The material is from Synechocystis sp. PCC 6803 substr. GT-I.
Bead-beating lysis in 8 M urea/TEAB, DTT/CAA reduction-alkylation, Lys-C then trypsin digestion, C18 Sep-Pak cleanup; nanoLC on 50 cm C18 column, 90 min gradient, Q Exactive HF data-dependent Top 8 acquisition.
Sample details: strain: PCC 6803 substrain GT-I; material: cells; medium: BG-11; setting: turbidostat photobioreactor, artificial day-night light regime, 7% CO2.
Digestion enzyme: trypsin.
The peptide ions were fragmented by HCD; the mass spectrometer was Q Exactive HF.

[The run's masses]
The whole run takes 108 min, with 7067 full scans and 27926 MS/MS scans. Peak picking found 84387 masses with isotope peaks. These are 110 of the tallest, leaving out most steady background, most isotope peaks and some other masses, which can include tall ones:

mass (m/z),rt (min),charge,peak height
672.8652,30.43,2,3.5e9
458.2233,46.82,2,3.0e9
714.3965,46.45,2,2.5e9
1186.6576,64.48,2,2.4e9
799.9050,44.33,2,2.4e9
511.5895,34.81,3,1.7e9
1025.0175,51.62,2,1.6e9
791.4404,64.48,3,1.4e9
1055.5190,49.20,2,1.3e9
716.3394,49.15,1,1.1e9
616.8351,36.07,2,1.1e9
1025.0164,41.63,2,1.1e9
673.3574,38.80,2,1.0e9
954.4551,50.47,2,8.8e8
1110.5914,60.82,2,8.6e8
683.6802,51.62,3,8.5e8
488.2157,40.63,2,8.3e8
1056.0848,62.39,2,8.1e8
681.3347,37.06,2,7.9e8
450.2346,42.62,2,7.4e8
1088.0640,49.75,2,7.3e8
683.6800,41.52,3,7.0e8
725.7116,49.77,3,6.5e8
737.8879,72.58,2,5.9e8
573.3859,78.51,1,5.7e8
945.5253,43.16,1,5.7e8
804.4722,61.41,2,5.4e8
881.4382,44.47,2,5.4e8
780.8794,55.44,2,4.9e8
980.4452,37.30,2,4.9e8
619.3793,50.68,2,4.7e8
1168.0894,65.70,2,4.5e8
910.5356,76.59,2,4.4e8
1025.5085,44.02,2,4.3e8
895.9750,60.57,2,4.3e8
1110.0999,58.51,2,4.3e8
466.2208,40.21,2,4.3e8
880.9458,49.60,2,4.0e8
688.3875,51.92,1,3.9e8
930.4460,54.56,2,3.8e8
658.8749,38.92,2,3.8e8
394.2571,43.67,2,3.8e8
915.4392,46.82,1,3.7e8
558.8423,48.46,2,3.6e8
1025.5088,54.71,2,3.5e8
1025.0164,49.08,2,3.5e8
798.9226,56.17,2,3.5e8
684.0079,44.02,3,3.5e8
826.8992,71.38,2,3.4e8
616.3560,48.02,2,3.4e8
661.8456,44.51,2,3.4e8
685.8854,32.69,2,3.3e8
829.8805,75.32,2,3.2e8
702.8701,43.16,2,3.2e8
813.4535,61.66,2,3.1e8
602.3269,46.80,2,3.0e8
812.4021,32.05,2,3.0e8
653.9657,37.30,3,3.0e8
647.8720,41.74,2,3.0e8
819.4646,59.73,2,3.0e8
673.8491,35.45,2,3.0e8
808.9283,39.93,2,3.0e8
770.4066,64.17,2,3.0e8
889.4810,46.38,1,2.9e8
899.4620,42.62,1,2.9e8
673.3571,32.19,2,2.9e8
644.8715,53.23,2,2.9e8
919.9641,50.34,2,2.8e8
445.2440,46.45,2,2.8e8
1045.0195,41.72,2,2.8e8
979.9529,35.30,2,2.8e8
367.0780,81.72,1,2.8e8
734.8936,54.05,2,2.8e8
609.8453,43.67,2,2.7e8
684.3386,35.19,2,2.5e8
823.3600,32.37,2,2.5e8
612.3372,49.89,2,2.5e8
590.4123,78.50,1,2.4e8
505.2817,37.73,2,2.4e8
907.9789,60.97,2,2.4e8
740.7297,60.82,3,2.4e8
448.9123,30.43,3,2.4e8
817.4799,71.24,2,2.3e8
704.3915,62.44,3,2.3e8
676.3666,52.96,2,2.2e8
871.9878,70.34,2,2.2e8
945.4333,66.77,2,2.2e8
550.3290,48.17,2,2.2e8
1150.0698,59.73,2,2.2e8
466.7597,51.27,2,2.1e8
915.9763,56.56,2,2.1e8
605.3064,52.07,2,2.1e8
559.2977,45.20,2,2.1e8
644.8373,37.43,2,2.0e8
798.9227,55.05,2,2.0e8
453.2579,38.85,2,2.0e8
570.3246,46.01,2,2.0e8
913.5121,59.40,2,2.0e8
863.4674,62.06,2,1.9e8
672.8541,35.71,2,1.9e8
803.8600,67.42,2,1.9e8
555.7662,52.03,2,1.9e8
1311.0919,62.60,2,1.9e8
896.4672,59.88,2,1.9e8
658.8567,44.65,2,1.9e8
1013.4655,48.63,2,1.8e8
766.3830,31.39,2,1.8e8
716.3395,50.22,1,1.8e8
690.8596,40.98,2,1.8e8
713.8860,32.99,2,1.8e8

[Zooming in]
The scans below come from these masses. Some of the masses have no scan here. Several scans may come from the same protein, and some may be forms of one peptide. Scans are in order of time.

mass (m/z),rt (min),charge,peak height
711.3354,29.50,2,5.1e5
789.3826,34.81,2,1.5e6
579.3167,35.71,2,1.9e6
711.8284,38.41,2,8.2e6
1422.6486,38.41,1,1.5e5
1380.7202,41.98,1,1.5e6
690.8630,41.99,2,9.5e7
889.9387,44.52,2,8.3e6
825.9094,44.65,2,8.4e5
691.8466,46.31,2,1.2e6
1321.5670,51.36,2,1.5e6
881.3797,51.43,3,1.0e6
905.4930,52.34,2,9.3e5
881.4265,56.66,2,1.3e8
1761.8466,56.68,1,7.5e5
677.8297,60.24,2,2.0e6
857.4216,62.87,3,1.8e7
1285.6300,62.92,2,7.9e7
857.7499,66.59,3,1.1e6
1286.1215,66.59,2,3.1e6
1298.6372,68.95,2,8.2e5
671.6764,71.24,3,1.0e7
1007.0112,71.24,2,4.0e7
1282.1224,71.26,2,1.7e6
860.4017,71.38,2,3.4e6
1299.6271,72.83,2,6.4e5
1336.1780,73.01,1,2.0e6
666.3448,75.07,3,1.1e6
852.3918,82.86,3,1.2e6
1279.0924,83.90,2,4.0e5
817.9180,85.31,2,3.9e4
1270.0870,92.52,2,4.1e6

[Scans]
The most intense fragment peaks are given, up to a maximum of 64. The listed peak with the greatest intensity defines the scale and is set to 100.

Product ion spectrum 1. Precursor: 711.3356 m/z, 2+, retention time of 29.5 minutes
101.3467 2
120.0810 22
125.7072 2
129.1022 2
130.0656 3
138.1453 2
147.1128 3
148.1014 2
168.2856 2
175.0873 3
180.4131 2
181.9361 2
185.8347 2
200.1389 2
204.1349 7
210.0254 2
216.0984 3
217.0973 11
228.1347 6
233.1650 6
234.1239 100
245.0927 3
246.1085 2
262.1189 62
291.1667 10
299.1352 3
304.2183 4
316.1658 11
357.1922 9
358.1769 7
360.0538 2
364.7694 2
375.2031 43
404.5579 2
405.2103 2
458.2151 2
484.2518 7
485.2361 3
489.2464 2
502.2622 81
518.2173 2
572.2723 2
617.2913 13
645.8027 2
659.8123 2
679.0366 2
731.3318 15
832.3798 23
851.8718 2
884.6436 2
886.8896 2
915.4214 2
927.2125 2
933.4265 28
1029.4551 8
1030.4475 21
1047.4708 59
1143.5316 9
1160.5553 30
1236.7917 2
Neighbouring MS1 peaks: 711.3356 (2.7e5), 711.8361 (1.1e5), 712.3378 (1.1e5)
Labelled peaks: 120.0810 imm. F; 129.1022 y(1)-H2O+; 147.1128 y(1)+; 200.1389 int. LN-CO; 204.1349 y(2)+; 216.0984 int. NT; 228.1347 int. LN; 234.1239 a(2)+; 245.0927 b(2)-NH3+; 262.1189 b(2)+; 291.1667 y(3)+; 299.1352 int. PNS; 357.1922 b(3)-H2O+; 358.1769 b(3)-NH3+; 375.2031 b(3)+; 405.2103 y(4)+; 458.2151 y(9)-H2O++; 484.2518 y(5)-H2O+; 485.2361 y(5)-NH3+; 489.2464 b(4)+; 502.2622 y(5)+; 617.2913 y(6)+; 645.8027 y(12)-NH3++; 731.3318 y(7)+; 832.3798 y(8)+; 915.4214 y(9)-H2O+; 933.4265 y(9)+; 1029.4551 y(10)-H2O+; 1030.4475 y(10)-NH3+; 1047.4708 y(10)+; 1143.5316 y(11)-NH3+; 1160.5553 y(11)+
Rank 1: NFLNTTNDPNSGK, probability 99%
Protein: Photosystem I reaction center subunit III (psaF, P29256)

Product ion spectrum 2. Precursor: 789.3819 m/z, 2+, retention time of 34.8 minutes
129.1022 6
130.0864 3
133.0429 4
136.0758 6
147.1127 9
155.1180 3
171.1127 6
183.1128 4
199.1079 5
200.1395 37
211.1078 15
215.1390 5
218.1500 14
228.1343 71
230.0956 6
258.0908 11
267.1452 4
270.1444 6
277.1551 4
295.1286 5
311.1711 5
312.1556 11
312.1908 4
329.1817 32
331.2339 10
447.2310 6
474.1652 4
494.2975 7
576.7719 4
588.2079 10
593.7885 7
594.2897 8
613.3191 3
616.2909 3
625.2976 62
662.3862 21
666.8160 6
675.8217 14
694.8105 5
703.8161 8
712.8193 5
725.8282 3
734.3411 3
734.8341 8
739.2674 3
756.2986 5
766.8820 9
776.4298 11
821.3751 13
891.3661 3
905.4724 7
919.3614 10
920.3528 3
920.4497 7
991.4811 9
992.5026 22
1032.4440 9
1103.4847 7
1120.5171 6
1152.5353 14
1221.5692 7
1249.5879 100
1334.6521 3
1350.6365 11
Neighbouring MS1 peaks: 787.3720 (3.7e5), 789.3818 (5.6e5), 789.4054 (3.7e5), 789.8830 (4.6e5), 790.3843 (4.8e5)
Labelled peaks: 129.1022 y(1)-H2O+; 130.0864 y(1)-NH3+; 133.0429 imm. C(cam); 136.0758 imm. Y; 147.1127 y(1)+; 171.1127 int. TP-CO; 199.1079 int. TP; 200.1395 a(2)+; 211.1078 b(2)-NH3+; 215.1390 int. LT; 218.1500 y(2)+; 228.1343 b(2)+; 230.0956 int. PC[+57.0215]-CO; 258.0908 int. PC[+57.0215]; 277.1551 int. YL; 311.1711 b(3)-H2O+; 312.1556 b(3)-NH3+; 312.1908 int. LTP; 329.1817 b(3)+; 331.2339 y(3)+; 474.1652 int. PC[+57.0215]SE; 494.2975 y(4)+; 576.7719 y(10)++; 588.2079 int. PC[+57.0215]SEN; 616.2909 y(11)-H2O++; 625.2976 y(11)++; 662.3862 y(6)+; 666.8160 y(12)-H2O++; 675.8217 y(12)++; 776.4298 y(7)+; 905.4724 y(8)+; 992.5026 y(9)+; 1152.5353 y(10)+; 1249.5879 y(11)+; 1350.6365 y(12)+
Rank 1: NLTPC[+57.0215]SENPAYLAK, probability 99%
Protein: Photosystem I reaction center subunit III (psaF, P29256)

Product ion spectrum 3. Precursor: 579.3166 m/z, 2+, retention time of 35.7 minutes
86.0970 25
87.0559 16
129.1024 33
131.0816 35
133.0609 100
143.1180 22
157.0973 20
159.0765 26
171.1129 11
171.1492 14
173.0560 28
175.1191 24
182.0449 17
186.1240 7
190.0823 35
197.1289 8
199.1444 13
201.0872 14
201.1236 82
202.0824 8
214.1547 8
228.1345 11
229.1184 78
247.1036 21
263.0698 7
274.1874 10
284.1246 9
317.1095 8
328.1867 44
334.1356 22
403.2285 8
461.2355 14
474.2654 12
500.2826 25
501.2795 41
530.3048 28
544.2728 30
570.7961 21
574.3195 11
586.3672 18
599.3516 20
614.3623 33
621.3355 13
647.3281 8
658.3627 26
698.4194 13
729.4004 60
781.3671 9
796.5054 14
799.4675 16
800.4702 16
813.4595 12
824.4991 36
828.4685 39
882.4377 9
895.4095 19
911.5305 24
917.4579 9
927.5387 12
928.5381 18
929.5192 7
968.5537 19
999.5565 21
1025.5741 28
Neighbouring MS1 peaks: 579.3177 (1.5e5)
Labelled peaks: 86.0970 imm. L/I; 87.0559 imm. N; 131.0816 a(2)+; 133.0609 y(1)+; 159.0765 b(2)+; 173.0560 y(2)-NH3+; 190.0823 y(2)+; 201.1236 int. LS; 202.0824 int. SGG; 247.1036 y(3)+; 317.1095 y(4)-NH3+; 334.1356 y(4)+; 500.2826 y(10)++; 501.2795 b(5)+; 544.2728 y(6)+; 586.3672 a(6)+; 614.3623 b(6)+; 796.5054 a(8)+; 813.4595 y(8)+; 824.4991 b(8)+; 911.5305 b(9)+; 968.5537 b(10)+; 999.5565 y(10)+; 1025.5741 b(11)+
Rank 1: SASVRIPLSGGN, probability 99%
Protein: Glutamine synthetase (glnA, P77961)

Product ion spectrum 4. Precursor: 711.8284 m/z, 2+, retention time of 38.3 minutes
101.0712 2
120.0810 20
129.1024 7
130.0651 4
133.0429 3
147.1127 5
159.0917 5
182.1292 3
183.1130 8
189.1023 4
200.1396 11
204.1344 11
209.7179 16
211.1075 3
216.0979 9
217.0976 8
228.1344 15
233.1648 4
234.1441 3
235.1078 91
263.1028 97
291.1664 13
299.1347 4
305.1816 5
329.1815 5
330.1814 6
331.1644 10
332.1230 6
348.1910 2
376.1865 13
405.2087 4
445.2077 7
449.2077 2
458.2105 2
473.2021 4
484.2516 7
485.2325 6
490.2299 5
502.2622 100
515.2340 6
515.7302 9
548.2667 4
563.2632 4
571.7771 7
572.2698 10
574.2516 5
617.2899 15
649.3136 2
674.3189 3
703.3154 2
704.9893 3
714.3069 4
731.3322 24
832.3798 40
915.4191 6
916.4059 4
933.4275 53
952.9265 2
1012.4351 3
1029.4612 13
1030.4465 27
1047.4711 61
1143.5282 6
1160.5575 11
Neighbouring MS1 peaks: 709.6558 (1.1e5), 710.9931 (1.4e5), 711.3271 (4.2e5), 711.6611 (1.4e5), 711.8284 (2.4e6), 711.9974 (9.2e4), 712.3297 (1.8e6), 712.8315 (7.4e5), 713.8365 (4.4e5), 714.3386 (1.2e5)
Against scan 1, this peptide measures about 0.99 Da heavier. Recurring here: that scan's y(4)+, y(5)+, y(6)+, y(7)+, y(8)+, y(9)+, y(10)+ and y(11)+. Shifted by that mass: scan 1's b(2)+ to 263.1028, b(3)+ to 376.1865, b(4)+ to 490.2299.
Labelled peaks: 120.0810 imm. F; 129.1024 y(1)-H2O+; 147.1127 y(1)+; 200.1396 int. LN-CO; 204.1344 y(2)+; 216.0979 int. NT; 228.1344 int. LN; 235.1078 a(2)+; 263.1028 b(2)+; 291.1664 y(3)+; 299.1347 int. PNS; 329.1815 int. LNT; 348.1910 a(3)+; 376.1865 b(3)+; 405.2087 y(4)+; 458.2105 y(9)-H2O++; 473.2021 b(4)-NH3+; 484.2516 y(5)-H2O+; 485.2325 y(5)-NH3+; 490.2299 b(4)+; 502.2622 y(5)+; 515.2340 y(10)-H2O++; 515.7302 y(10)-NH3++; 571.7771 y(11)-H2O++; 572.2698 y(11)-NH3++; 574.2516 b(5)-NH3+; 617.2899 y(6)+; 674.3189 b(6)-H2O+; 703.3154 prec-NH3++; 714.3069 y(7)-NH3+; 731.3322 y(7)+; 832.3798 y(8)+; 915.4191 y(9)-H2O+; 916.4059 y(9)-NH3+; 933.4275 y(9)+; 1029.4612 y(10)-H2O+; 1030.4465 y(10)-NH3+; 1047.4711 y(10)+; 1143.5282 y(11)-NH3+; 1160.5575 y(11)+
Rank 1: N[+0.9840]FLNTTNDPNSGK, probability 95%
Protein: Photosystem I reaction center subunit III (psaF, P29256)

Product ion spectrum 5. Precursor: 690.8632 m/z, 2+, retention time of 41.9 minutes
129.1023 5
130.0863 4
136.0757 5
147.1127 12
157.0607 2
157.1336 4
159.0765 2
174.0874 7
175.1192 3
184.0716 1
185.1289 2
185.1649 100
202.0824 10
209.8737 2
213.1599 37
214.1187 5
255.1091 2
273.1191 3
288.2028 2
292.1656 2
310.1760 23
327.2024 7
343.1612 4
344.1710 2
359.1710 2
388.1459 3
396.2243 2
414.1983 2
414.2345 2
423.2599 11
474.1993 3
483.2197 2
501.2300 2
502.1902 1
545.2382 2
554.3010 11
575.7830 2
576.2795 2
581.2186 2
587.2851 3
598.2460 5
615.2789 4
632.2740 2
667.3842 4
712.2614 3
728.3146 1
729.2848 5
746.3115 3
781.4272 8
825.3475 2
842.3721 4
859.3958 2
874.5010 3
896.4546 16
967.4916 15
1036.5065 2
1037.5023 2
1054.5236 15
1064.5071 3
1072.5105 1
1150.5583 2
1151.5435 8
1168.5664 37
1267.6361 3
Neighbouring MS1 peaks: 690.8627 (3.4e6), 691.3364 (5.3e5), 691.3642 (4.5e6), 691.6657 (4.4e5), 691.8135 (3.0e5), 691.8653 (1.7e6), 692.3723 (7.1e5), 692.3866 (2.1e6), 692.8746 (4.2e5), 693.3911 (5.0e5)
Labelled peaks: 129.1023 y(1)-H2O+; 130.0863 y(1)-NH3+; 136.0757 imm. Y; 147.1127 y(1)+; 159.0765 int. SA; 174.0874 int. NS-CO; 184.0716 int. NS-H2O; 185.1649 a(2)+; 202.0824 int. NS; 213.1599 b(2)+; 214.1187 int. VN; 255.1091 int. NSA-H2O; 273.1191 int. NSA; 292.1656 y(2)-H2O+; 310.1760 y(2)+; 327.2024 b(3)+; 343.1612 int. DNL; 388.1459 int. NSAD; 396.2243 b(4)-H2O+; 414.1983 int. ADNL; 414.2345 b(4)+; 423.2599 y(3)+; 474.1993 int. DNLM; 554.3010 y(4)+; 575.7830 y(10)-H2O++; 576.2795 y(10)-NH3++; 667.3842 y(5)+; 781.4272 y(6)+; 896.4546 y(7)+; 967.4916 y(8)+; 1036.5065 y(9)-H2O+; 1037.5023 y(9)-NH3+; 1054.5236 y(9)+; 1150.5583 y(10)-H2O+; 1151.5435 y(10)-NH3+; 1168.5664 y(10)+; 1267.6361 y(11)+
Rank 1: LVNSADNLMIYK, probability 99%
Protein: Glutamine synthetase (glnA, P77961)

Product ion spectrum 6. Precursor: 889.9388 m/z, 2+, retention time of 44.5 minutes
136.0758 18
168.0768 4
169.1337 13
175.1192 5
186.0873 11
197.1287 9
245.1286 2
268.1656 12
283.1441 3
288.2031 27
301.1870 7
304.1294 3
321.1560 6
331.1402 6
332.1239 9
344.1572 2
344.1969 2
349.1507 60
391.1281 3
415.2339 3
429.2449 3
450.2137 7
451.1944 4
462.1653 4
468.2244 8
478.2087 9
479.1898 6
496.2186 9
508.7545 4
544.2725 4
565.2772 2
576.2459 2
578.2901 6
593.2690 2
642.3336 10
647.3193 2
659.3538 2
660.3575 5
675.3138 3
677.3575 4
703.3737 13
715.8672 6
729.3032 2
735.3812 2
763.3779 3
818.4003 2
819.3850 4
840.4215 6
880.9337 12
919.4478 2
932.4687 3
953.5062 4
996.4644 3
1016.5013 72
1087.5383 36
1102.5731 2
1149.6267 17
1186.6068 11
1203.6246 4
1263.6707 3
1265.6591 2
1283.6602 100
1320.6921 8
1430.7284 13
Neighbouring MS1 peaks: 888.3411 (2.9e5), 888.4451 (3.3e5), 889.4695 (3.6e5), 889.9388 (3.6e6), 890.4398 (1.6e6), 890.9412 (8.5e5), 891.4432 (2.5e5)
Labelled peaks: 136.0758 imm. Y; 168.0768 b(2)-H2O+; 169.1337 int. PV-CO; 175.1192 y(1)+; 186.0873 b(2)+; 197.1287 int. PV; 245.1286 int. FP; 268.1656 int. PVA; 288.2031 y(2)+; 321.1560 a(3)+; 331.1402 b(3)-H2O+; 332.1239 b(3)-NH3+; 344.1969 int. FPV; 349.1507 b(3)+; 415.2339 int. FPVA; 468.2244 a(4)+; 478.2087 b(4)-H2O+; 479.1898 b(4)-NH3+; 496.2186 b(4)+; 508.7545 y(9)++; 544.2725 y(10)++; 565.2772 a(5)+; 576.2459 b(5)-NH3+; 593.2690 b(5)+; 642.3336 y(12)++; 675.3138 b(6)-NH3+; 703.3737 y(6)+; 715.8672 y(13)++; 735.3812 a(7)+; 763.3779 b(7)+; 818.4003 y(7)+; 880.9337 prec-H2O++; 919.4478 y(8)+; 1016.5013 y(9)+; 1087.5383 y(10)+; 1186.6068 y(11)+; 1265.6591 y(12)-H2O+; 1283.6602 y(12)+; 1430.7284 y(13)+
Rank 1: QGYFPVAPTDTAQDIR, probability 99%
Protein: Glutamine synthetase (glnA, P77961)
Likely co-fragmented peptide: AGASGIGNPVLYVGSTTGR, 2+, precursor 888.97. Ions: 344.1572 b(5)+; 578.2901 y(6)+; 677.3575 y(7)+; 840.4215 y(8)+; 953.5062 y(9)+; 1149.6267 y(11)+; 1263.6707 y(12)+; 1320.6921 y(13)+

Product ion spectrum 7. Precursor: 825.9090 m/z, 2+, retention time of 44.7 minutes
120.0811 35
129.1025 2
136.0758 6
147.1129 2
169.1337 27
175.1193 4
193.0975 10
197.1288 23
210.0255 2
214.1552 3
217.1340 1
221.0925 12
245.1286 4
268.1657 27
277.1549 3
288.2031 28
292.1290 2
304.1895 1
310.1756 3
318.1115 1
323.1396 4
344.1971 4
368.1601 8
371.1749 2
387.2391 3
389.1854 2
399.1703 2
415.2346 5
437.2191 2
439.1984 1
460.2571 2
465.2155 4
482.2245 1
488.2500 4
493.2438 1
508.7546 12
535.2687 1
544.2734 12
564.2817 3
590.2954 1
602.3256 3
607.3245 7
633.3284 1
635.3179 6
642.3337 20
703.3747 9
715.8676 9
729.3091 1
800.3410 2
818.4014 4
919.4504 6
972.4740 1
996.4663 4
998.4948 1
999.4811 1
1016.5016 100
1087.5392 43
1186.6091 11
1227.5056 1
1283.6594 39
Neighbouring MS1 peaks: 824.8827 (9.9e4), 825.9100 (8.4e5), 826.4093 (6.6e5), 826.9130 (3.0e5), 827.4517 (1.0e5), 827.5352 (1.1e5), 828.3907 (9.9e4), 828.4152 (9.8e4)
Compared with scan 6, this peptide measures about 128.06 Da lighter. The peaks in common include scan 6's y(9)+, y(9)++, y(10)+, y(10)++, y(11)+, y(12)+, y(12)++ and y(13)++. Moved by the same mass: scan 6's b(3)+ to 221.0925 (b(2)+ here), b(4)+ to 368.1601 (b(3)+ here), b(5)+ to 465.2155 (b(4)+ here), b(7)+ to 635.3179 (b(6)+ here).
Labelled peaks: 120.0811 imm. F; 136.0758 imm. Y; 169.1337 int. PV-CO; 175.1193 y(1)+; 193.0975 a(2)+; 197.1288 int. PV; 217.1340 int. FP-CO; 221.0925 b(2)+; 245.1286 int. FP; 268.1657 int. PVA; 288.2031 y(2)+; 344.1971 int. FPV; 368.1601 b(3)+; 415.2346 int. FPVA; 437.2191 a(4)+; 465.2155 b(4)+; 508.7546 y(9)++; 535.2687 y(10)-H2O++; 544.2734 y(10)++; 564.2817 b(5)+; 602.3256 y(5)+; 607.3245 a(6)+; 633.3284 y(12)-H2O++; 635.3179 b(6)+; 642.3337 y(12)++; 703.3747 y(6)+; 715.8676 y(13)++; 818.4014 y(7)+; 919.4504 y(8)+; 998.4948 y(9)-H2O+; 999.4811 y(9)-NH3+; 1016.5016 y(9)+; 1087.5392 y(10)+; 1186.6091 y(11)+; 1283.6594 y(12)+
Rank 1: GYFPVAPTDTAQDIR, probability 99%
Protein: Glutamine synthetase (glnA, P77961)

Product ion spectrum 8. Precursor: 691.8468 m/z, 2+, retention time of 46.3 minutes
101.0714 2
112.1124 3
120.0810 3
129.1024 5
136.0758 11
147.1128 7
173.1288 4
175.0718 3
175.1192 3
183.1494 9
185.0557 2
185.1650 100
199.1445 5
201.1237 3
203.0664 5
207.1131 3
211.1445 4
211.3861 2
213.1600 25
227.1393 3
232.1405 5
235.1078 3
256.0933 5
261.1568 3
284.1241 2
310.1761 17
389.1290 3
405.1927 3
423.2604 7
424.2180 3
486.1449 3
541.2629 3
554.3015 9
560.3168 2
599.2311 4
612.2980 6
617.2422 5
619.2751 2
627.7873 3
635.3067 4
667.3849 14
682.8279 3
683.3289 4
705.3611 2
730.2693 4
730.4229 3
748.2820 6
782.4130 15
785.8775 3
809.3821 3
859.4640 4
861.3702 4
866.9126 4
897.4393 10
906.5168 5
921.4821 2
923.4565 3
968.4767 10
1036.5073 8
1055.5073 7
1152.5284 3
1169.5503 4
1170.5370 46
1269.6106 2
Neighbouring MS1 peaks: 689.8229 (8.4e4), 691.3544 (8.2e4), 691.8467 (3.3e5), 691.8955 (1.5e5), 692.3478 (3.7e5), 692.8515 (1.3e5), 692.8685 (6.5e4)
Relative to scan 5, this peptide measures about 1.97 Da heavier. Recurring here: scan 5's b(2)+, y(1)+, y(2)+, y(3)+, y(4)+ and y(5)+. Moved by the same mass: that scan's y(10)+ to 1170.5370, y(11)+ to 1269.6106.
Labelled peaks: 129.1024 y(1)-H2O+; 136.0758 imm. Y; 147.1128 y(1)+; 175.0718 int. N[+0.9840]S-CO; 185.0557 int. N[+0.9840]S-H2O; 185.1650 a(2)+; 203.0664 int. N[+0.9840]S; 213.1600 b(2)+; 310.1761 y(2)+; 389.1290 int. N[+0.9840]SAD; 423.2604 y(3)+; 554.3015 y(4)+; 635.3067 y(11)++; 667.3849 y(5)+; 683.3289 prec-NH3++; 782.4130 y(6)+; 897.4393 y(7)+; 968.4767 y(8)+; 1055.5073 y(9)+; 1152.5284 y(10)-H2O+; 1170.5370 y(10)+; 1269.6106 y(11)+
Rank 1: LVN[+0.9840]SADN[+0.9840]LMIYK, probability 99%
Protein: Glutamine synthetase (glnA, P77961)

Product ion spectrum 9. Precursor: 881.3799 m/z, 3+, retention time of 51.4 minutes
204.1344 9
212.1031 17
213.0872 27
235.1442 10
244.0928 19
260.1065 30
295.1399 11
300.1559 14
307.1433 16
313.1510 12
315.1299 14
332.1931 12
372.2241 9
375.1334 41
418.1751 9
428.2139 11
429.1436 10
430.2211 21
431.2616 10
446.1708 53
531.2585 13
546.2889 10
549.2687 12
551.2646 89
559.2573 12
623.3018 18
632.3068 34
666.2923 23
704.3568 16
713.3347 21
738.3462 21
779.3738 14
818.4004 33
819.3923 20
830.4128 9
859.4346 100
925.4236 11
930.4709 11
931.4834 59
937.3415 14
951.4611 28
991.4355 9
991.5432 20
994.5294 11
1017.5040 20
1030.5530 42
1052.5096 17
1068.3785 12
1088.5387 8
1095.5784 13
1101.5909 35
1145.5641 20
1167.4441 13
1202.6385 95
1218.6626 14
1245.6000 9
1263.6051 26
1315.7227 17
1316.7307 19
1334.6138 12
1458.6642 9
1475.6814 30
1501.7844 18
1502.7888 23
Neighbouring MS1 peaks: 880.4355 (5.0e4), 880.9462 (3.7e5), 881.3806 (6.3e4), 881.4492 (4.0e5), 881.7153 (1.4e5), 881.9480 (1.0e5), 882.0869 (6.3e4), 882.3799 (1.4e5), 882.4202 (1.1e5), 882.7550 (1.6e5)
Labelled peaks: 295.1399 int. PNT-H2O; 307.1433 y(2)+; 313.1510 int. PNT; 428.2139 b(4)+; 551.2646 y(4)+; 623.3018 y(11)-H2O++; 632.3068 y(11)++; 666.2923 y(5)+; 738.3462 y(13)++; 779.3738 y(6)+; 937.3415 b(8)+; 951.4611 y(8)+; 1052.5096 y(9)+; 1068.3785 b(9)+; 1167.4441 b(10)+; 1245.6000 y(11)-H2O+; 1263.6051 y(11)+; 1458.6642 y(13)-NH3+; 1475.6814 y(13)+
Rank 1: AINESDM[+15.9949]C[+57.0215]MVPDPNTATIDPFC[+57.0215]K, probability 95%
Protein: Glutamine synthetase (glnA, P77961)
Likely co-fragmented peptide: MQDAITAVINSADVQGK, 2+, precursor 880.95. Ions: 204.1344 y(2)+; 260.1065 b(2)+; 332.1931 y(3)+; 375.1334 b(3)+; 431.2616 y(4)+; 446.1708 b(4)+; 546.2889 y(5)+; 559.2573 b(5)+; 704.3568 y(7)+; 818.4004 y(8)+; 830.4128 b(8)+; 931.4834 y(9)+; 1030.5530 y(10)+; 1101.5909 y(11)+; 1202.6385 y(12)+; 1315.7227 y(13)+; 1501.7844 y(15)+

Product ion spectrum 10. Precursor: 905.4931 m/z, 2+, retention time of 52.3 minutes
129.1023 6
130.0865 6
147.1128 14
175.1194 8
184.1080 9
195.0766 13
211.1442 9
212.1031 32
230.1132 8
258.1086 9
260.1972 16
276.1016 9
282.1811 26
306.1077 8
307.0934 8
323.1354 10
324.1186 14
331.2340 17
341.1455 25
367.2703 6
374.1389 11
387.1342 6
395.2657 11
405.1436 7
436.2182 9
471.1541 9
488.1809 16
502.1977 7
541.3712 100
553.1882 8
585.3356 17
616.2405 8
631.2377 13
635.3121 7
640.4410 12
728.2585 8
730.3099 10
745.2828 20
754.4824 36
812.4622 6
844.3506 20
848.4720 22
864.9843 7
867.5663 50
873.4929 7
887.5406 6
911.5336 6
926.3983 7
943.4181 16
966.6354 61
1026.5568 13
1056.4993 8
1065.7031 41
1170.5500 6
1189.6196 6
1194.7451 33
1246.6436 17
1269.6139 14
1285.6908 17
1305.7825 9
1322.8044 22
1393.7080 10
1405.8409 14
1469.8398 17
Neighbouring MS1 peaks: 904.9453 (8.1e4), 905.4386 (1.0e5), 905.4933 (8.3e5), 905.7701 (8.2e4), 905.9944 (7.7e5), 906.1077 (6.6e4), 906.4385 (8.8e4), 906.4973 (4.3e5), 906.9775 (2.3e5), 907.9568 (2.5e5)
Labelled peaks: 129.1023 y(1)-H2O+; 130.0865 y(1)-NH3+; 147.1128 y(1)+; 184.1080 a(2)+; 195.0766 b(2)-NH3+; 211.1442 int. PL; 212.1031 b(2)+; 230.1132 int. QE-CO; 258.1086 int. QE; 260.1972 y(2)+; 276.1016 int. M[+15.9949]Q; 282.1811 int. PLA; 323.1354 b(3)-H2O+; 324.1186 b(3)-NH3+; 331.2340 y(3)+; 341.1455 b(3)+; 374.1389 int. PEM[+15.9949]; 387.1342 int. EM[+15.9949]Q-H2O; 395.2657 int. PLAI; 405.1436 int. EM[+15.9949]Q; 471.1541 b(4)-NH3+; 488.1809 b(4)+; 502.1977 int. PEM[+15.9949]Q; 541.3712 y(5)+; 616.2405 b(5)+; 631.2377 int. PEM[+15.9949]QE; 640.4410 y(6)+; 728.2585 b(6)-NH3+; 730.3099 int. PEM[+15.9949]QEV; 745.2828 b(6)+; 754.4824 y(7)+; 844.3506 b(7)+; 848.4720 y(15)++; 867.5663 y(8)+; 873.4929 prec-CH4SO++; 926.3983 b(8)-NH3+; 943.4181 b(8)+; 966.6354 y(9)+; 1056.4993 b(9)+; 1065.7031 y(10)+; 1170.5500 b(10)+; 1194.7451 y(11)+; 1269.6139 b(11)+; 1305.7825 y(12)-NH3+; 1322.8044 y(12)+; 1405.8409 y(13)-CH4SO+; 1469.8398 y(13)+
Rank 1: NPEM[+15.9949]QEVVINVPLAIK, probability 99%
Protein: Photosystem I reaction center subunit III (psaF, P29256)

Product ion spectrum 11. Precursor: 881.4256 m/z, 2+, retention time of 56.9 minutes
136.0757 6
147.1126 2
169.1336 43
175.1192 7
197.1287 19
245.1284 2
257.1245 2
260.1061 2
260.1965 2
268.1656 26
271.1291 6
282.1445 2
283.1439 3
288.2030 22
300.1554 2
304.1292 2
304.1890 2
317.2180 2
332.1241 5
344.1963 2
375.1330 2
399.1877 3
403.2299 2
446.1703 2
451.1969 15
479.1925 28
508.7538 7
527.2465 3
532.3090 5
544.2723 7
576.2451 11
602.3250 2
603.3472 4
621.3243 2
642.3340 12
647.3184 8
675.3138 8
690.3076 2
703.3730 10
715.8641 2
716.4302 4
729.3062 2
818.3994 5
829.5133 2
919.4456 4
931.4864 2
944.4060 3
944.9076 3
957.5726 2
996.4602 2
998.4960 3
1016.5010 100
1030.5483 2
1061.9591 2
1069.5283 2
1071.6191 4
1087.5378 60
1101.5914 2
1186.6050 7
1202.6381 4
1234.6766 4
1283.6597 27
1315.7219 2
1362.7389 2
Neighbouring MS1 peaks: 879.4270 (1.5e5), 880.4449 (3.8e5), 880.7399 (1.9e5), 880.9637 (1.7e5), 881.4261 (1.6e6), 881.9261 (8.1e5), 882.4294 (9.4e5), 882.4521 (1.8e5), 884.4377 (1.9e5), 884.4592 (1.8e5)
Compared with scan 6, the neutral mass is about 17.03 Da lighter. The peaks in common include that scan's y(9)+, y(9)++, y(10)+, y(10)++, y(11)+, y(12)+, y(12)++ and y(13)++. Moved by the same mass: that scan's b(3)+ to 332.1241, b(4)+ to 479.1925, b(5)+ to 576.2451.
Labelled peaks: 136.0757 imm. Y; 169.1336 int. PV-CO; 175.1192 y(1)+; 197.1287 int. PV; 245.1284 int. FP; 268.1656 int. PVA; 288.2030 y(2)+; 304.1292 a(3)+; 332.1241 b(3)+; 344.1963 int. FPV; 403.2299 y(3)+; 451.1969 a(4)+; 479.1925 b(4)+; 508.7538 y(9)++; 544.2723 y(10)++; 576.2451 b(5)+; 602.3250 y(5)+; 642.3340 y(12)++; 647.3184 a(6)+; 675.3138 b(6)+; 703.3730 y(6)+; 715.8641 y(13)++; 818.3994 y(7)+; 919.4456 y(8)+; 998.4960 y(9)-H2O+; 1016.5010 y(9)+; 1069.5283 y(10)-H2O+; 1087.5378 y(10)+; 1186.6050 y(11)+; 1283.6597 y(12)+
Rank 1: [-17.0265]-QGYFPVAPTDTAQDIR, probability 99%
Protein: Glutamine synthetase (glnA, P77961)

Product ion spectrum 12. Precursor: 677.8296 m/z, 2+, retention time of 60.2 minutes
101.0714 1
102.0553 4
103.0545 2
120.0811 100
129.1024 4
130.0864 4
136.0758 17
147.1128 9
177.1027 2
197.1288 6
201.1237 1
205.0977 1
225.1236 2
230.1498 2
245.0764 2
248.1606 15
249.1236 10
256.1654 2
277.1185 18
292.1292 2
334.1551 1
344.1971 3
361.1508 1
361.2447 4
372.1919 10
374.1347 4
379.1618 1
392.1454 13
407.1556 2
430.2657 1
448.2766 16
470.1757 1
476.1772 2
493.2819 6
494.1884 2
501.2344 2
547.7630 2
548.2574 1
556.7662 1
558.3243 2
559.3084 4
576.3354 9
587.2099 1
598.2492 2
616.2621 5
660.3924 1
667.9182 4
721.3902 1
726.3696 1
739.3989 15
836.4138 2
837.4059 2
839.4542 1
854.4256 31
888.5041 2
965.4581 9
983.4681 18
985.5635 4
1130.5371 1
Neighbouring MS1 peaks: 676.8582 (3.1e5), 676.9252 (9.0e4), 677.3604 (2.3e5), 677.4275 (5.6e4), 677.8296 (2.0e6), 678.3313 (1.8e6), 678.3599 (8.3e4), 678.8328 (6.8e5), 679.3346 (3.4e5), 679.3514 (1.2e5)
Labelled peaks: 101.0714 imm. Q; 102.0553 imm. E; 120.0811 imm. F; 129.1024 y(1)-H2O+; 130.0864 y(1)-NH3+; 136.0758 imm. Y; 147.1128 y(1)+; 197.1288 a(2)+; 201.1237 int. SL; 225.1236 b(2)+; 230.1498 y(2)-H2O+; 245.0764 int. ED; 248.1606 y(2)+; 249.1236 int. FE-CO; 277.1185 int. FE; 292.1292 int. YQ; 344.1971 a(3)+; 361.1508 int. YQS-H2O; 361.2447 y(3)+; 372.1919 b(3)+; 374.1347 int. FED-H2O; 379.1618 int. YQS; 392.1454 int. FED; 407.1556 int. DYQ; 430.2657 y(4)-H2O+; 448.2766 y(4)+; 494.1884 int. DYQS; 501.2344 b(4)+; 556.7662 y(9)-H2O++; 558.3243 y(5)-H2O+; 559.3084 y(5)-NH3+; 576.3354 y(5)+; 598.2492 b(5)-H2O+; 616.2621 b(5)+; 721.3902 y(6)-H2O+; 739.3989 y(6)+; 836.4138 y(7)-H2O+; 837.4059 y(7)-NH3+; 854.4256 y(7)+; 965.4581 y(8)-H2O+; 983.4681 y(8)+; 1130.5371 y(9)+
Rank 1: [-17.0265]-QLFEDYQSLTK, probability 99%
Protein: Slr1915 protein (slr1915, P73113)

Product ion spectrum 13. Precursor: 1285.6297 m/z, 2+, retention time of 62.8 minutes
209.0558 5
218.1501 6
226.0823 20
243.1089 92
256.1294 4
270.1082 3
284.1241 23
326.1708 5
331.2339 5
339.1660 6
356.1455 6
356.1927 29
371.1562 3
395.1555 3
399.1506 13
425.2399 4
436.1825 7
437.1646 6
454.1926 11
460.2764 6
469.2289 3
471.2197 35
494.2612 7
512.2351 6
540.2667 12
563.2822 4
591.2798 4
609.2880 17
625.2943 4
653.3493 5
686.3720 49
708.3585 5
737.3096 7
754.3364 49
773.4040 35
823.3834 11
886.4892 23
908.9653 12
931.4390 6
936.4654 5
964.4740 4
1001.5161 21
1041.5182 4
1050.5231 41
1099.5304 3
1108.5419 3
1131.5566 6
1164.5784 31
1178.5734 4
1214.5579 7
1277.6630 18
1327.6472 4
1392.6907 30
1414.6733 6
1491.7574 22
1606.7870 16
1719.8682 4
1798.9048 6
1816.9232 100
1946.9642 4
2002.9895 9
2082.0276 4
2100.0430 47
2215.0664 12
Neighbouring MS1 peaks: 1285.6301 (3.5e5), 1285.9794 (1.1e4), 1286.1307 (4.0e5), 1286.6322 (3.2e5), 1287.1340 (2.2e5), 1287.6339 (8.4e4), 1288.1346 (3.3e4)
Labelled peaks: 218.1501 y(2)+; 226.0823 b(2)-NH3+; 243.1089 b(2)+; 270.1082 int. DPG; 284.1241 int. PGE; 326.1708 int. IDP; 331.2339 y(3)+; 339.1660 b(3)-NH3+; 356.1455 int. PEE; 356.1927 b(3)+; 399.1506 int. DPGE; 425.2399 int. PLDV; 454.1926 b(4)-NH3+; 460.2764 y(4)+; 469.2289 int. PEEL; 471.2197 b(4)+; 494.2612 int. PGEPL; 540.2667 int. PLDVD; 609.2880 int. PGEPLD; 625.2943 b(6)+; 653.3493 int. PLDVDI; 686.3720 y(6)+; 737.3096 b(7)-NH3+; 754.3364 b(7)+; 773.4040 y(7)+; 886.4892 y(8)+; 908.9653 y(16)++; 964.4740 b(9)+; 1001.5161 y(9)+; 1041.5182 y(19)-H2O++; 1050.5231 y(19)++; 1099.5304 y(20)-NH3++; 1164.5784 y(10)+; 1178.5734 b(11)+; 1277.6630 y(11)+; 1392.6907 y(12)+; 1491.7574 y(13)+; 1606.7870 y(14)+; 1719.8682 y(15)+; 1798.9048 y(16)-H2O+; 1816.9232 y(16)+; 2002.9895 y(18)+; 2082.0276 y(19)-H2O+; 2100.0430 y(19)+; 2215.0664 y(20)+
Rank 1: NQIDPGEPLDVDIYDLSPEELAK, probability 99%
Protein: Glutamine synthetase (glnA, P77961)

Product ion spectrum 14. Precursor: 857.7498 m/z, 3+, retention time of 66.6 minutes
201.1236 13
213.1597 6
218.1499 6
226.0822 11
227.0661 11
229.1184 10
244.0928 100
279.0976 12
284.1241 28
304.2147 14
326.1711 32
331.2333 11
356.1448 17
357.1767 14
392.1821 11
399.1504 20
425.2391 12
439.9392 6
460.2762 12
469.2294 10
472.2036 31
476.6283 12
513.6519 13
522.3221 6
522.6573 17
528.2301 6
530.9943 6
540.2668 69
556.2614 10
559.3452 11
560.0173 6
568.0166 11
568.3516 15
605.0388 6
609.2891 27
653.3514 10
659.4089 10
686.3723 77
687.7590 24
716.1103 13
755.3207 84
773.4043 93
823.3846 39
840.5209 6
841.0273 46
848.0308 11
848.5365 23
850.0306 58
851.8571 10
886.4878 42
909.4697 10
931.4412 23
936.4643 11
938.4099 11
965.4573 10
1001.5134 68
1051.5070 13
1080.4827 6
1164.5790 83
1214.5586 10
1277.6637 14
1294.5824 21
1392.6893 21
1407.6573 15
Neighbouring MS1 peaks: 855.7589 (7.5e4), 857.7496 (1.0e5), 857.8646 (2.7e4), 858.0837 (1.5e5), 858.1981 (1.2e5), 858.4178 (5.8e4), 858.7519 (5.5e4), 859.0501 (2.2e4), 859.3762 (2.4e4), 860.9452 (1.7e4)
Relative to scan 13, the neutral mass is about 0.98 Da heavier. The peaks in common include scan 13's y(4)+, y(6)+, y(7)+, y(8)+, y(9)+, y(10)+, y(11)+ and y(12)+. Moved by the same mass: scan 13's b(2)+ to 244.0928, b(3)+ to 357.1767, b(4)+ to 472.2036, b(7)+ to 755.3207, b(9)+ to 965.4573.
Labelled peaks: 201.1236 y(2)-NH3+; 218.1499 y(2)+; 226.0822 b(2)-H2O+; 227.0661 b(2)-NH3+; 229.1184 int. ID; 244.0928 b(2)+; 279.0976 int. YD; 284.1241 int. PGE; 326.1711 int. IDP; 331.2333 y(3)+; 356.1448 int. PEE; 357.1767 b(3)+; 392.1821 int. DIY; 399.1504 int. DPGE; 425.2391 int. PLDV; 460.2762 y(4)+; 469.2294 int. PEEL; 472.2036 b(4)+; 540.2668 int. PLDVD; 609.2891 int. PGEPLD; 653.3514 int. PLDVDI; 686.3723 y(6)+; 755.3207 b(7)+; 773.4043 y(7)+; 886.4878 y(8)+; 965.4573 b(9)+; 1001.5134 y(9)+; 1080.4827 b(10)+; 1164.5790 y(10)+; 1277.6637 y(11)+; 1294.5824 b(12)+; 1392.6893 y(12)+; 1407.6573 b(13)+
Rank 1: N[+0.9840]QIDPGEPLDVDIYDLSPEELAK, probability 90%; or NQ[+0.9840]IDPGEPLDVDIYDLSPEELAK, probability 5%
Protein: Glutamine synthetase (glnA, P77961)

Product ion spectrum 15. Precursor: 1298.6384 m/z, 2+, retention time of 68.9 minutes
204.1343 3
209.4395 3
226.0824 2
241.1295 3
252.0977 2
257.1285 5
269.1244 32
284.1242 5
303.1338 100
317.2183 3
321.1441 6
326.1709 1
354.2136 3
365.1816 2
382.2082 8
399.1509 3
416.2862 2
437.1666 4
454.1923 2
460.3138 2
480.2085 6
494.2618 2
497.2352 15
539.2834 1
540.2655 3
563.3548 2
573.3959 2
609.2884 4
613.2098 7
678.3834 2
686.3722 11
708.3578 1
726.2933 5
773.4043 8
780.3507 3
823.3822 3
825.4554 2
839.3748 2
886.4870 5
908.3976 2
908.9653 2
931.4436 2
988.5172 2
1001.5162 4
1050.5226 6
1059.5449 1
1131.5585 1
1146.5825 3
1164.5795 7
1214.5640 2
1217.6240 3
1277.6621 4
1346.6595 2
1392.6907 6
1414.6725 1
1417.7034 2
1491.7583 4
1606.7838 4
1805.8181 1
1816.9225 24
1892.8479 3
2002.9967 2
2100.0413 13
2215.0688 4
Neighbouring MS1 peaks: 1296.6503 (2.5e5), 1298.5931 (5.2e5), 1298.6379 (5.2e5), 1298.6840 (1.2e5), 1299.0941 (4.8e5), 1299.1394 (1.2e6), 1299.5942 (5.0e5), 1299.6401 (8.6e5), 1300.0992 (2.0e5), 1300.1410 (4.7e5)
Compared with scan 13, this peptide measures about 26.02 Da heavier. Shared peaks include that scan's y(13)+, y(14)+, y(16)+, y(16)++, y(18)+, y(19)+, y(19)++ and y(20)+. Moved by the same mass: that scan's b(2)+ to 269.1244, b(3)+ to 382.2082, b(4)+ to 497.2352, b(7)+ to 780.3507.
Labelled peaks: 241.1295 a(2)+; 252.0977 b(2)-NH3+; 269.1244 b(2)+; 284.1242 int. PGE; 326.1709 int. IDP; 354.2136 a(3)+; 365.1816 b(3)-NH3+; 382.2082 b(3)+; 399.1509 int. DPGE; 480.2085 b(4)-NH3+; 494.2618 int. PGEPL; 497.2352 b(4)+; 540.2655 int. PLDVD; 609.2884 int. PGEPLD; 686.3722 y(6)+; 773.4043 y(7)+; 780.3507 b(7)+; 886.4870 y(8)+; 908.9653 y(16)++; 1001.5162 y(9)+; 1050.5226 y(19)++; 1164.5795 y(10)+; 1277.6621 y(11)+; 1392.6907 y(12)+; 1491.7583 y(13)+; 1606.7838 y(14)+; 1816.9225 y(16)+; 2002.9967 y(18)+; 2100.0413 y(19)+; 2215.0688 y(20)+
Rank 1: [+26.0157]-NQIDPGEPLDVDIYDLSPEELAK, probability 80%
Protein: Glutamine synthetase (glnA, P77961), if the peptide is right

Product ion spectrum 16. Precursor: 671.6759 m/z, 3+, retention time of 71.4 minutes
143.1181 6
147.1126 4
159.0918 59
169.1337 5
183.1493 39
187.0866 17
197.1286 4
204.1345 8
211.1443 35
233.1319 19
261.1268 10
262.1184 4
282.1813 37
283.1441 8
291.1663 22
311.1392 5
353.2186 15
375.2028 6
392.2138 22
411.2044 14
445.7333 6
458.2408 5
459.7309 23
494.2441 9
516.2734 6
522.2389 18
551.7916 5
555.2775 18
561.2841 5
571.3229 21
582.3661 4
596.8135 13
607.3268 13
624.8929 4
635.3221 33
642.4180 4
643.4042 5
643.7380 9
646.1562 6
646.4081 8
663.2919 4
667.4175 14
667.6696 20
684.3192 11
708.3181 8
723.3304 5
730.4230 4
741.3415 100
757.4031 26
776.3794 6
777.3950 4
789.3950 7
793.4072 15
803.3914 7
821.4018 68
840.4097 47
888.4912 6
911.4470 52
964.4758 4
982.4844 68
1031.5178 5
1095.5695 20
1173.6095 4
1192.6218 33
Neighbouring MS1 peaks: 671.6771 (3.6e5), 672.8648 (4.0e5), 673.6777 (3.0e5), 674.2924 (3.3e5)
Labelled peaks: 147.1126 y(1)+; 159.0918 imm. W; 183.1493 int. PL-CO; 197.1286 b(2)-CH4SO+; 204.1345 y(2)+; 211.1443 int. PL; 233.1319 a(2)+; 261.1268 b(2)+; 262.1184 int. GGF; 282.1813 int. PLA; 291.1663 y(3)+; 353.2186 int. PLAA; 375.2028 int. LGGF; 392.2138 y(4)+; 458.2408 b(5)-CH4SO+; 494.2441 a(5)+; 522.2389 b(5)+; 555.2775 y(5)+; 571.3229 b(6)-CH4SO+; 596.8135 y(12)++; 607.3268 a(6)+; 635.3221 b(6)+; 684.3192 y(6)+; 723.3304 y(7)-H2O+; 741.3415 y(7)+; 757.4031 b(7)-CH4SO+; 793.4072 a(7)+; 803.3914 b(7)-H2O+; 821.4018 b(7)+; 840.4097 y(8)+; 911.4470 y(9)+; 964.4758 y(10)-H2O+; 982.4844 y(10)+; 1095.5695 y(11)+; 1173.6095 b(11)+; 1192.6218 y(12)+
Rank 1: M[+15.9949]LGGFLWPLAAVGEYTSGK, probability 99%
Protein: Photosystem I reaction center subunit III (psaF, P29256)

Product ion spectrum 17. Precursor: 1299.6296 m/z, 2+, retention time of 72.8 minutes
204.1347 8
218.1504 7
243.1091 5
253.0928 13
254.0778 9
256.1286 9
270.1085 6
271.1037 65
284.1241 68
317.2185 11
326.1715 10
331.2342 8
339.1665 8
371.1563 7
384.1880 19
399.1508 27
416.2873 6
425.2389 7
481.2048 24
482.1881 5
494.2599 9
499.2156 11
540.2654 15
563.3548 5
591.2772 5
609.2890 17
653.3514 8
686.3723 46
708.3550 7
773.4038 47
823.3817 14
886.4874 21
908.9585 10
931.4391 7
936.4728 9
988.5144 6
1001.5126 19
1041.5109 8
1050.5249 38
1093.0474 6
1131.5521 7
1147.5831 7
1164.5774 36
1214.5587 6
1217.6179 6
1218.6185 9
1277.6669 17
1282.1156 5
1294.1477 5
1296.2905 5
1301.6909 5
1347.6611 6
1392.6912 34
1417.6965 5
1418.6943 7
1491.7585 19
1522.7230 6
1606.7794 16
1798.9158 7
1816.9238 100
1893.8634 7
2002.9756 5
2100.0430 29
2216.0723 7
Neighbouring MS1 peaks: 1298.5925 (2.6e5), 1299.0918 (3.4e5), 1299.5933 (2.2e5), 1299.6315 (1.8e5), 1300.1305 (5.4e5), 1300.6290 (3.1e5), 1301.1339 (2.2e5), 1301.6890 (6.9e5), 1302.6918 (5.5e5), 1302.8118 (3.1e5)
Labelled peaks: 218.1504 y(2)+; 243.1091 a(2)+; 253.0928 b(2)-H2O+; 254.0778 b(2)-NH3+; 270.1085 int. DPG; 271.1037 b(2)+; 284.1241 int. PGE; 326.1715 int. IDP; 331.2342 y(3)+; 384.1880 b(3)+; 399.1508 int. DPGE; 425.2389 int. PLDV; 481.2048 b(4)-H2O+; 482.1881 b(4)-NH3+; 494.2599 int. PGEPL; 499.2156 b(4)+; 540.2654 int. PLDVD; 609.2890 int. PGEPLD; 653.3514 int. PLDVDI; 686.3723 y(6)+; 773.4038 y(7)+; 886.4874 y(8)+; 908.9585 y(16)++; 1001.5126 y(9)+; 1041.5109 y(19)-H2O++; 1050.5249 y(19)++; 1164.5774 y(10)+; 1277.6669 y(11)+; 1392.6912 y(12)+; 1491.7585 y(13)+; 1606.7794 y(14)+; 1798.9158 y(16)-H2O+; 1816.9238 y(16)+; 2002.9756 y(18)+; 2100.0430 y(19)+
Rank 1: [+27.9949]-NQIDPGEPLDVDIYDLSPEELAK, probability 30%
Protein: Glutamine synthetase (glnA, P77961), if the peptide is right

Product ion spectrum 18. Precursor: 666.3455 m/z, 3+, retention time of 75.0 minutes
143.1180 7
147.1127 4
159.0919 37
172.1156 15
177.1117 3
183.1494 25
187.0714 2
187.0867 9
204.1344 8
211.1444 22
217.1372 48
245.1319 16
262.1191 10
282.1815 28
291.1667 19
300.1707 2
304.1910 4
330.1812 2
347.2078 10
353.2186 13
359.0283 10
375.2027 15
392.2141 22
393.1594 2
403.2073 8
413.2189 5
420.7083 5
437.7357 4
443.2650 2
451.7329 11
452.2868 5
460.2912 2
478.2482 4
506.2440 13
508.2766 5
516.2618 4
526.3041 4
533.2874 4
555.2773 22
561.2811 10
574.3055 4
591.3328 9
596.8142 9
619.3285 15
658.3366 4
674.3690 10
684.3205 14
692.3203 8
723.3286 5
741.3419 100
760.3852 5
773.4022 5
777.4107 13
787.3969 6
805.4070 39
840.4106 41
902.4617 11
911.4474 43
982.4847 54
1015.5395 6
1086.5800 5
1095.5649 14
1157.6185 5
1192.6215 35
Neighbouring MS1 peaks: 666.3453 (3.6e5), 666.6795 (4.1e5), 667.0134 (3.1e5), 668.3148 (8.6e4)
Against scan 16, the neutral mass is about 15.99 Da lighter. Shared peaks include scan 16's y(6)+, y(7)+, y(8)+, y(9)+, y(10)+, y(11)+, y(12)+ and y(12)++. Shifted by that mass: scan 16's b(2)+ to 245.1319, b(5)+ to 506.2440, b(6)+ to 619.3285, b(7)+ to 805.4070, b(11)+ to 1157.6185.
Labelled peaks: 147.1127 y(1)+; 159.0919 imm. W; 183.1494 int. PL-CO; 187.0714 int. GE; 204.1344 y(2)+; 211.1444 int. PL; 217.1372 a(2)+; 245.1319 b(2)+; 262.1191 int. GGF; 282.1815 int. PLA; 291.1667 y(3)+; 300.1707 int. LW; 353.2186 int. PLAA; 375.2027 int. LGGF; 392.2141 y(4)+; 420.7083 y(8)++; 452.2868 int. PLAAV; 478.2482 a(5)+; 506.2440 b(5)+; 555.2773 y(5)+; 591.3328 a(6)+; 596.8142 y(12)++; 619.3285 b(6)+; 684.3205 y(6)+; 723.3286 y(7)-H2O+; 741.3419 y(7)+; 777.4107 a(7)+; 787.3969 b(7)-H2O+; 805.4070 b(7)+; 840.4106 y(8)+; 902.4617 b(8)+; 911.4474 y(9)+; 982.4847 y(10)+; 1015.5395 b(9)+; 1086.5800 b(10)+; 1095.5649 y(11)+; 1157.6185 b(11)+; 1192.6215 y(12)+
Rank 1: MLGGFLWPLAAVGEYTSGK, probability 99%
Protein: Photosystem I reaction center subunit III (psaF, P29256)

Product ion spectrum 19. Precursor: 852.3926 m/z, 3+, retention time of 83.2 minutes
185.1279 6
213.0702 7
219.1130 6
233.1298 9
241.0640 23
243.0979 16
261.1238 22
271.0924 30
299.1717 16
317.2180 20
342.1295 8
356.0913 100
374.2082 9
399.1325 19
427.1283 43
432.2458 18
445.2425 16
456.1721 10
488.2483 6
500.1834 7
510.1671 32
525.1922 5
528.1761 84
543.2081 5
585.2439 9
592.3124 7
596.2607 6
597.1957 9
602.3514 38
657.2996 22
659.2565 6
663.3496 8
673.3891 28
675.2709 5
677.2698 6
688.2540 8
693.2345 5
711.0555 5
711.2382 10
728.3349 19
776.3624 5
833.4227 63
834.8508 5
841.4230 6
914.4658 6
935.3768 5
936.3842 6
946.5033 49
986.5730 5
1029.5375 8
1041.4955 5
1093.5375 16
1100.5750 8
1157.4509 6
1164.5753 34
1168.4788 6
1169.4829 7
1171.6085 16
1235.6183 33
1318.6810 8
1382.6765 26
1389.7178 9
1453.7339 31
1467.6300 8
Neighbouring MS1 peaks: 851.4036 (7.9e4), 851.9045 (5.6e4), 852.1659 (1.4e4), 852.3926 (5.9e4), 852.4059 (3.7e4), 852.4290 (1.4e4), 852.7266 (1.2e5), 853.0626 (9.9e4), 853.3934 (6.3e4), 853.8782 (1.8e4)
Labelled peaks: 185.1279 int. LA; 213.0702 a(2)+; 219.1130 int. AF; 233.1298 int. PY-CO; 241.0640 b(2)+; 261.1238 int. PY; 317.2180 y(3)+; 356.0913 b(3)+; 374.2082 int. PYL; 399.1325 a(4)+; 427.1283 b(4)+; 432.2458 y(4)+; 445.2425 int. PYLA; 488.2483 int. NPYL; 500.1834 a(5)+; 510.1671 b(5)-H2O+; 528.1761 b(5)+; 592.3124 int. PYLAF; 597.1957 b(6)-H2O+; 602.3514 y(6)+; 663.3496 int. PYLAFA; 673.3891 y(7)+; 711.2382 b(7)-H2O+; 833.4227 y(8)+; 946.5033 y(9)+; 1029.5375 y(10)-CH4SO+; 1093.5375 y(10)+; 1100.5750 y(11)-CH4SO+; 1164.5753 y(11)+; 1171.6085 y(12)-CH4SO+; 1235.6183 y(12)+; 1318.6810 y(13)-CH4SO+; 1382.6765 y(13)+; 1389.7178 y(14)-CH4SO+
Rank 1: C[+39.9949]PDATSNPYLAFAAM[+15.9949]LC[+57.0215]AGIDGIK, probability 75%
Protein: Glutamine synthetase (glnA, P77961), if the peptide is right

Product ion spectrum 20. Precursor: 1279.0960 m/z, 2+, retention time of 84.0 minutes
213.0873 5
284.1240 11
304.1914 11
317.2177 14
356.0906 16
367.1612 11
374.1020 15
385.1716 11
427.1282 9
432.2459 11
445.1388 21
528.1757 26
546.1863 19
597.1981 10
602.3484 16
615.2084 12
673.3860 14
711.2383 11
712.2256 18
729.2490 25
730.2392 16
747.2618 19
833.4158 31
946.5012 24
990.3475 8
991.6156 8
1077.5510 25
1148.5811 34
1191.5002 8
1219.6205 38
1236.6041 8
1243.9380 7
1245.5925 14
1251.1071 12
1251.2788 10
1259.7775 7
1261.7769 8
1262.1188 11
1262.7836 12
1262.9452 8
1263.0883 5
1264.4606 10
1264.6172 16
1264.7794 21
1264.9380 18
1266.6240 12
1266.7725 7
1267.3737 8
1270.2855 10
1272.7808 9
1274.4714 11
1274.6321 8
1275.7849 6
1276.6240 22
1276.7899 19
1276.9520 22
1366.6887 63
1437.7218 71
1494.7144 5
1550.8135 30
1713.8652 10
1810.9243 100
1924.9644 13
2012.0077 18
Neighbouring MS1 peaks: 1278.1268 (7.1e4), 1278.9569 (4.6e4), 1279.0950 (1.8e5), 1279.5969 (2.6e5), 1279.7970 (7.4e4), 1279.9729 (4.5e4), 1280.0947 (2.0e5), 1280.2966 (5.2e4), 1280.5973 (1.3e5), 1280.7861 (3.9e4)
Labelled peaks: nothing assigned
Rank 1: no peptide assigned

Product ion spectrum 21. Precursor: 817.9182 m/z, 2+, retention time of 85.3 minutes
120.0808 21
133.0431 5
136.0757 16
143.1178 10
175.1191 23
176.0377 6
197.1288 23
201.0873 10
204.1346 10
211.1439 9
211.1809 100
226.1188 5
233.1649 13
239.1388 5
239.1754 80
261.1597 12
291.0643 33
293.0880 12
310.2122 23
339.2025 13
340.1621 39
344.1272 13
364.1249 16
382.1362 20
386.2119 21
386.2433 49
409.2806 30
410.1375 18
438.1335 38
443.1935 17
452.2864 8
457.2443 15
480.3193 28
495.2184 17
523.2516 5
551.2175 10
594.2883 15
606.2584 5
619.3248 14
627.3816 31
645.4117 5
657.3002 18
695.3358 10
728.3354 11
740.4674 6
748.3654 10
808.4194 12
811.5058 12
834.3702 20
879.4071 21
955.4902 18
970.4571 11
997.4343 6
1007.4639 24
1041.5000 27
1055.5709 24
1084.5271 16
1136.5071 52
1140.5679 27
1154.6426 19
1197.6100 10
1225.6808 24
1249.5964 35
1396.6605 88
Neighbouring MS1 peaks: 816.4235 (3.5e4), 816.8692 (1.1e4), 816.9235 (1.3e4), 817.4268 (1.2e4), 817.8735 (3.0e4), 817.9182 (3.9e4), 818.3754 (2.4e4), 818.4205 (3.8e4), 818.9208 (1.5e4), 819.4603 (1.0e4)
Labelled peaks: 120.0808 imm. F; 175.1191 y(1)+; 211.1809 a(2)+; 239.1754 b(2)+; 386.2433 b(3)+; 619.3248 y(5)+; 748.3654 y(6)+; 879.4071 y(7)+; 1007.4639 y(8)+; 1136.5071 y(9)+; 1249.5964 y(10)+; 1396.6605 y(11)+
Rank 1: [+26.0157]-VIFIEQMEALMER, probability 80%
Protein: Slr1915 protein (slr1915, P73113), if the peptide is right

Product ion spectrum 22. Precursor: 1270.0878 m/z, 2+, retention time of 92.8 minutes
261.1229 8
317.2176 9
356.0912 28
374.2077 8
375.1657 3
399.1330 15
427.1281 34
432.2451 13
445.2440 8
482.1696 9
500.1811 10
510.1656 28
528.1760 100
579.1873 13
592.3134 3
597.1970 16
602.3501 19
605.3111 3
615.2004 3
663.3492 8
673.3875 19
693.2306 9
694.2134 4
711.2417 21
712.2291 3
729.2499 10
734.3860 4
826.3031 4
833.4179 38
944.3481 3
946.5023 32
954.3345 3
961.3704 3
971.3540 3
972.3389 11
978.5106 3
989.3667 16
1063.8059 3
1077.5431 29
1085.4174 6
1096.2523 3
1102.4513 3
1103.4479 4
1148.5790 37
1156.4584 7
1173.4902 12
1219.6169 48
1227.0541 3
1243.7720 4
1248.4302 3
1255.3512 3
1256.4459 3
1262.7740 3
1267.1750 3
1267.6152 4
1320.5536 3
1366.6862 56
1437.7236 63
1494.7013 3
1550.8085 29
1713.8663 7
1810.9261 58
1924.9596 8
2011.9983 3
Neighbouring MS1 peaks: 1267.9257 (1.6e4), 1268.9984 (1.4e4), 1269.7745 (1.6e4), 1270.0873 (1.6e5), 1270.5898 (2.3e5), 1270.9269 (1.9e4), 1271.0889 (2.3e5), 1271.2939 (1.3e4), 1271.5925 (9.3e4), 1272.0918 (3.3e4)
Labelled peaks: 261.1229 int. PY; 317.2176 y(3)+; 356.0912 b(3)+; 374.2077 int. PYL; 375.1657 int. NPY; 399.1330 a(4)+; 427.1281 b(4)+; 432.2451 y(4)+; 445.2440 int. PYLA; 500.1811 a(5)+; 510.1656 b(5)-H2O+; 528.1760 b(5)+; 592.3134 int. PYLAF; 597.1970 b(6)-H2O+; 602.3501 y(6)+; 663.3492 int. PYLAFA; 673.3875 y(7)+; 711.2417 b(7)-H2O+; 712.2291 b(7)-NH3+; 729.2499 b(7)+; 826.3031 b(8)+; 833.4179 y(8)+; 946.5023 y(9)+; 961.3704 a(9)+; 971.3540 b(9)-H2O+; 972.3389 b(9)-NH3+; 989.3667 b(9)+; 1077.5431 y(10)+; 1085.4174 b(10)-NH3+; 1102.4513 b(10)+; 1148.5790 y(11)+; 1156.4584 b(11)-NH3+; 1173.4902 b(11)+; 1219.6169 y(12)+; 1320.5536 b(12)+; 1366.6862 y(13)+; 1437.7236 y(14)+; 1550.8085 y(15)+; 1713.8663 y(16)+; 1810.9261 y(17)+; 1924.9596 y(18)+; 2011.9983 y(19)+
Rank 1: C[+39.9949]PDATSNPYLAFAAMLC[+57.0215]AGIDGIK, probability 70%
Protein: Glutamine synthetase (glnA, P77961), if the peptide is right

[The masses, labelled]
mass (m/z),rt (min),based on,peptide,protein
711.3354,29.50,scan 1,NFLNTTNDPNSGK,psaF
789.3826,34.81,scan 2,NLTPC[+57.0215]SENPAYLAK,psaF
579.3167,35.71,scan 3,SASVRIPLSGGN,glnA
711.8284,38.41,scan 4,N[+0.9840]FLNTTNDPNSGK,psaF
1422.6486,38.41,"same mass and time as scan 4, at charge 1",N[+0.9840]FLNTTNDPNSGK,psaF
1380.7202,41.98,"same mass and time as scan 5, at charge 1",LVNSADNLMIYK,glnA
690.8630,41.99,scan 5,LVNSADNLMIYK,glnA
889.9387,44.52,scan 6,QGYFPVAPTDTAQDIR,glnA
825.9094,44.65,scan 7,GYFPVAPTDTAQDIR,glnA
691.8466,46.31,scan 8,LVN[+0.9840]SADN[+0.9840]LMIYK,glnA
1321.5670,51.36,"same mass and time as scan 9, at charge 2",AINESDM[+15.9949]C[+57.0215]MVPDPNTATIDPFC[+57.0215]K,glnA
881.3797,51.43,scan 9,AINESDM[+15.9949]C[+57.0215]MVPDPNTATIDPFC[+57.0215]K,glnA
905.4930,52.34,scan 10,NPEM[+15.9949]QEVVINVPLAIK,psaF
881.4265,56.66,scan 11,[-17.0265]-QGYFPVAPTDTAQDIR,glnA
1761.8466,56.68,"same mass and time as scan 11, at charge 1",[-17.0265]-QGYFPVAPTDTAQDIR,glnA
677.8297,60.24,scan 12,[-17.0265]-QLFEDYQSLTK,Slr1915 protein (P73113)
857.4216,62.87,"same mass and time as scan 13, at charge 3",NQIDPGEPLDVDIYDLSPEELAK,glnA
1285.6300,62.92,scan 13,NQIDPGEPLDVDIYDLSPEELAK,glnA
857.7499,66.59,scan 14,N[+0.9840]QIDPGEPLDVDIYDLSPEELAK (site uncertain),glnA
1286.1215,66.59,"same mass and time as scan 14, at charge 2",N[+0.9840]QIDPGEPLDVDIYDLSPEELAK (site uncertain),glnA
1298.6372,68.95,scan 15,[+26.0157]-NQIDPGEPLDVDIYDLSPEELAK (uncertain),"glnA, if the peptide is right"
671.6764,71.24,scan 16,M[+15.9949]LGGFLWPLAAVGEYTSGK,psaF
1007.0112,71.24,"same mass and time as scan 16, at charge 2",M[+15.9949]LGGFLWPLAAVGEYTSGK,psaF
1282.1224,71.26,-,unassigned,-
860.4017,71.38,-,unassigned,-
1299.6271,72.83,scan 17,[+27.9949]-NQIDPGEPLDVDIYDLSPEELAK (only a guess),"glnA, if the peptide is right"
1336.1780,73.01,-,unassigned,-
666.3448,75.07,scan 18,MLGGFLWPLAAVGEYTSGK,psaF
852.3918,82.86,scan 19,C[+39.9949]PDATSNPYLAFAAM[+15.9949]LC[+57.0215]AGIDGIK (uncertain),"glnA, if the peptide is right"
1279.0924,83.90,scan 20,unassigned,-
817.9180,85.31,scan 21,[+26.0157]-VIFIEQMEALMER (uncertain),"Slr1915 protein (P73113), if the peptide is right"
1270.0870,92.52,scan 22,C[+39.9949]PDATSNPYLAFAAMLC[+57.0215]AGIDGIK (uncertain),"glnA, if the peptide is right"

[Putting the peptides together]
- Scans 1, 2, 4, 10, 16 and 18: 4 peptides of Photosystem I reaction center subunit III (psaF, P29256). These scans cover residues 28-41, 44-56, 117-132 and 134-152 of its 165 residues.
- Scans 3, 5, 6, 7, 8, 9, 11, 13 and 14: 6 peptides of Glutamine synthetase (glnA, P77961). These scans cover residues 62-84, 180-195, 231-242, 343-354 and 388-410 of its 473 residues. Scans 15, 17, 19 and 22 may belong here too.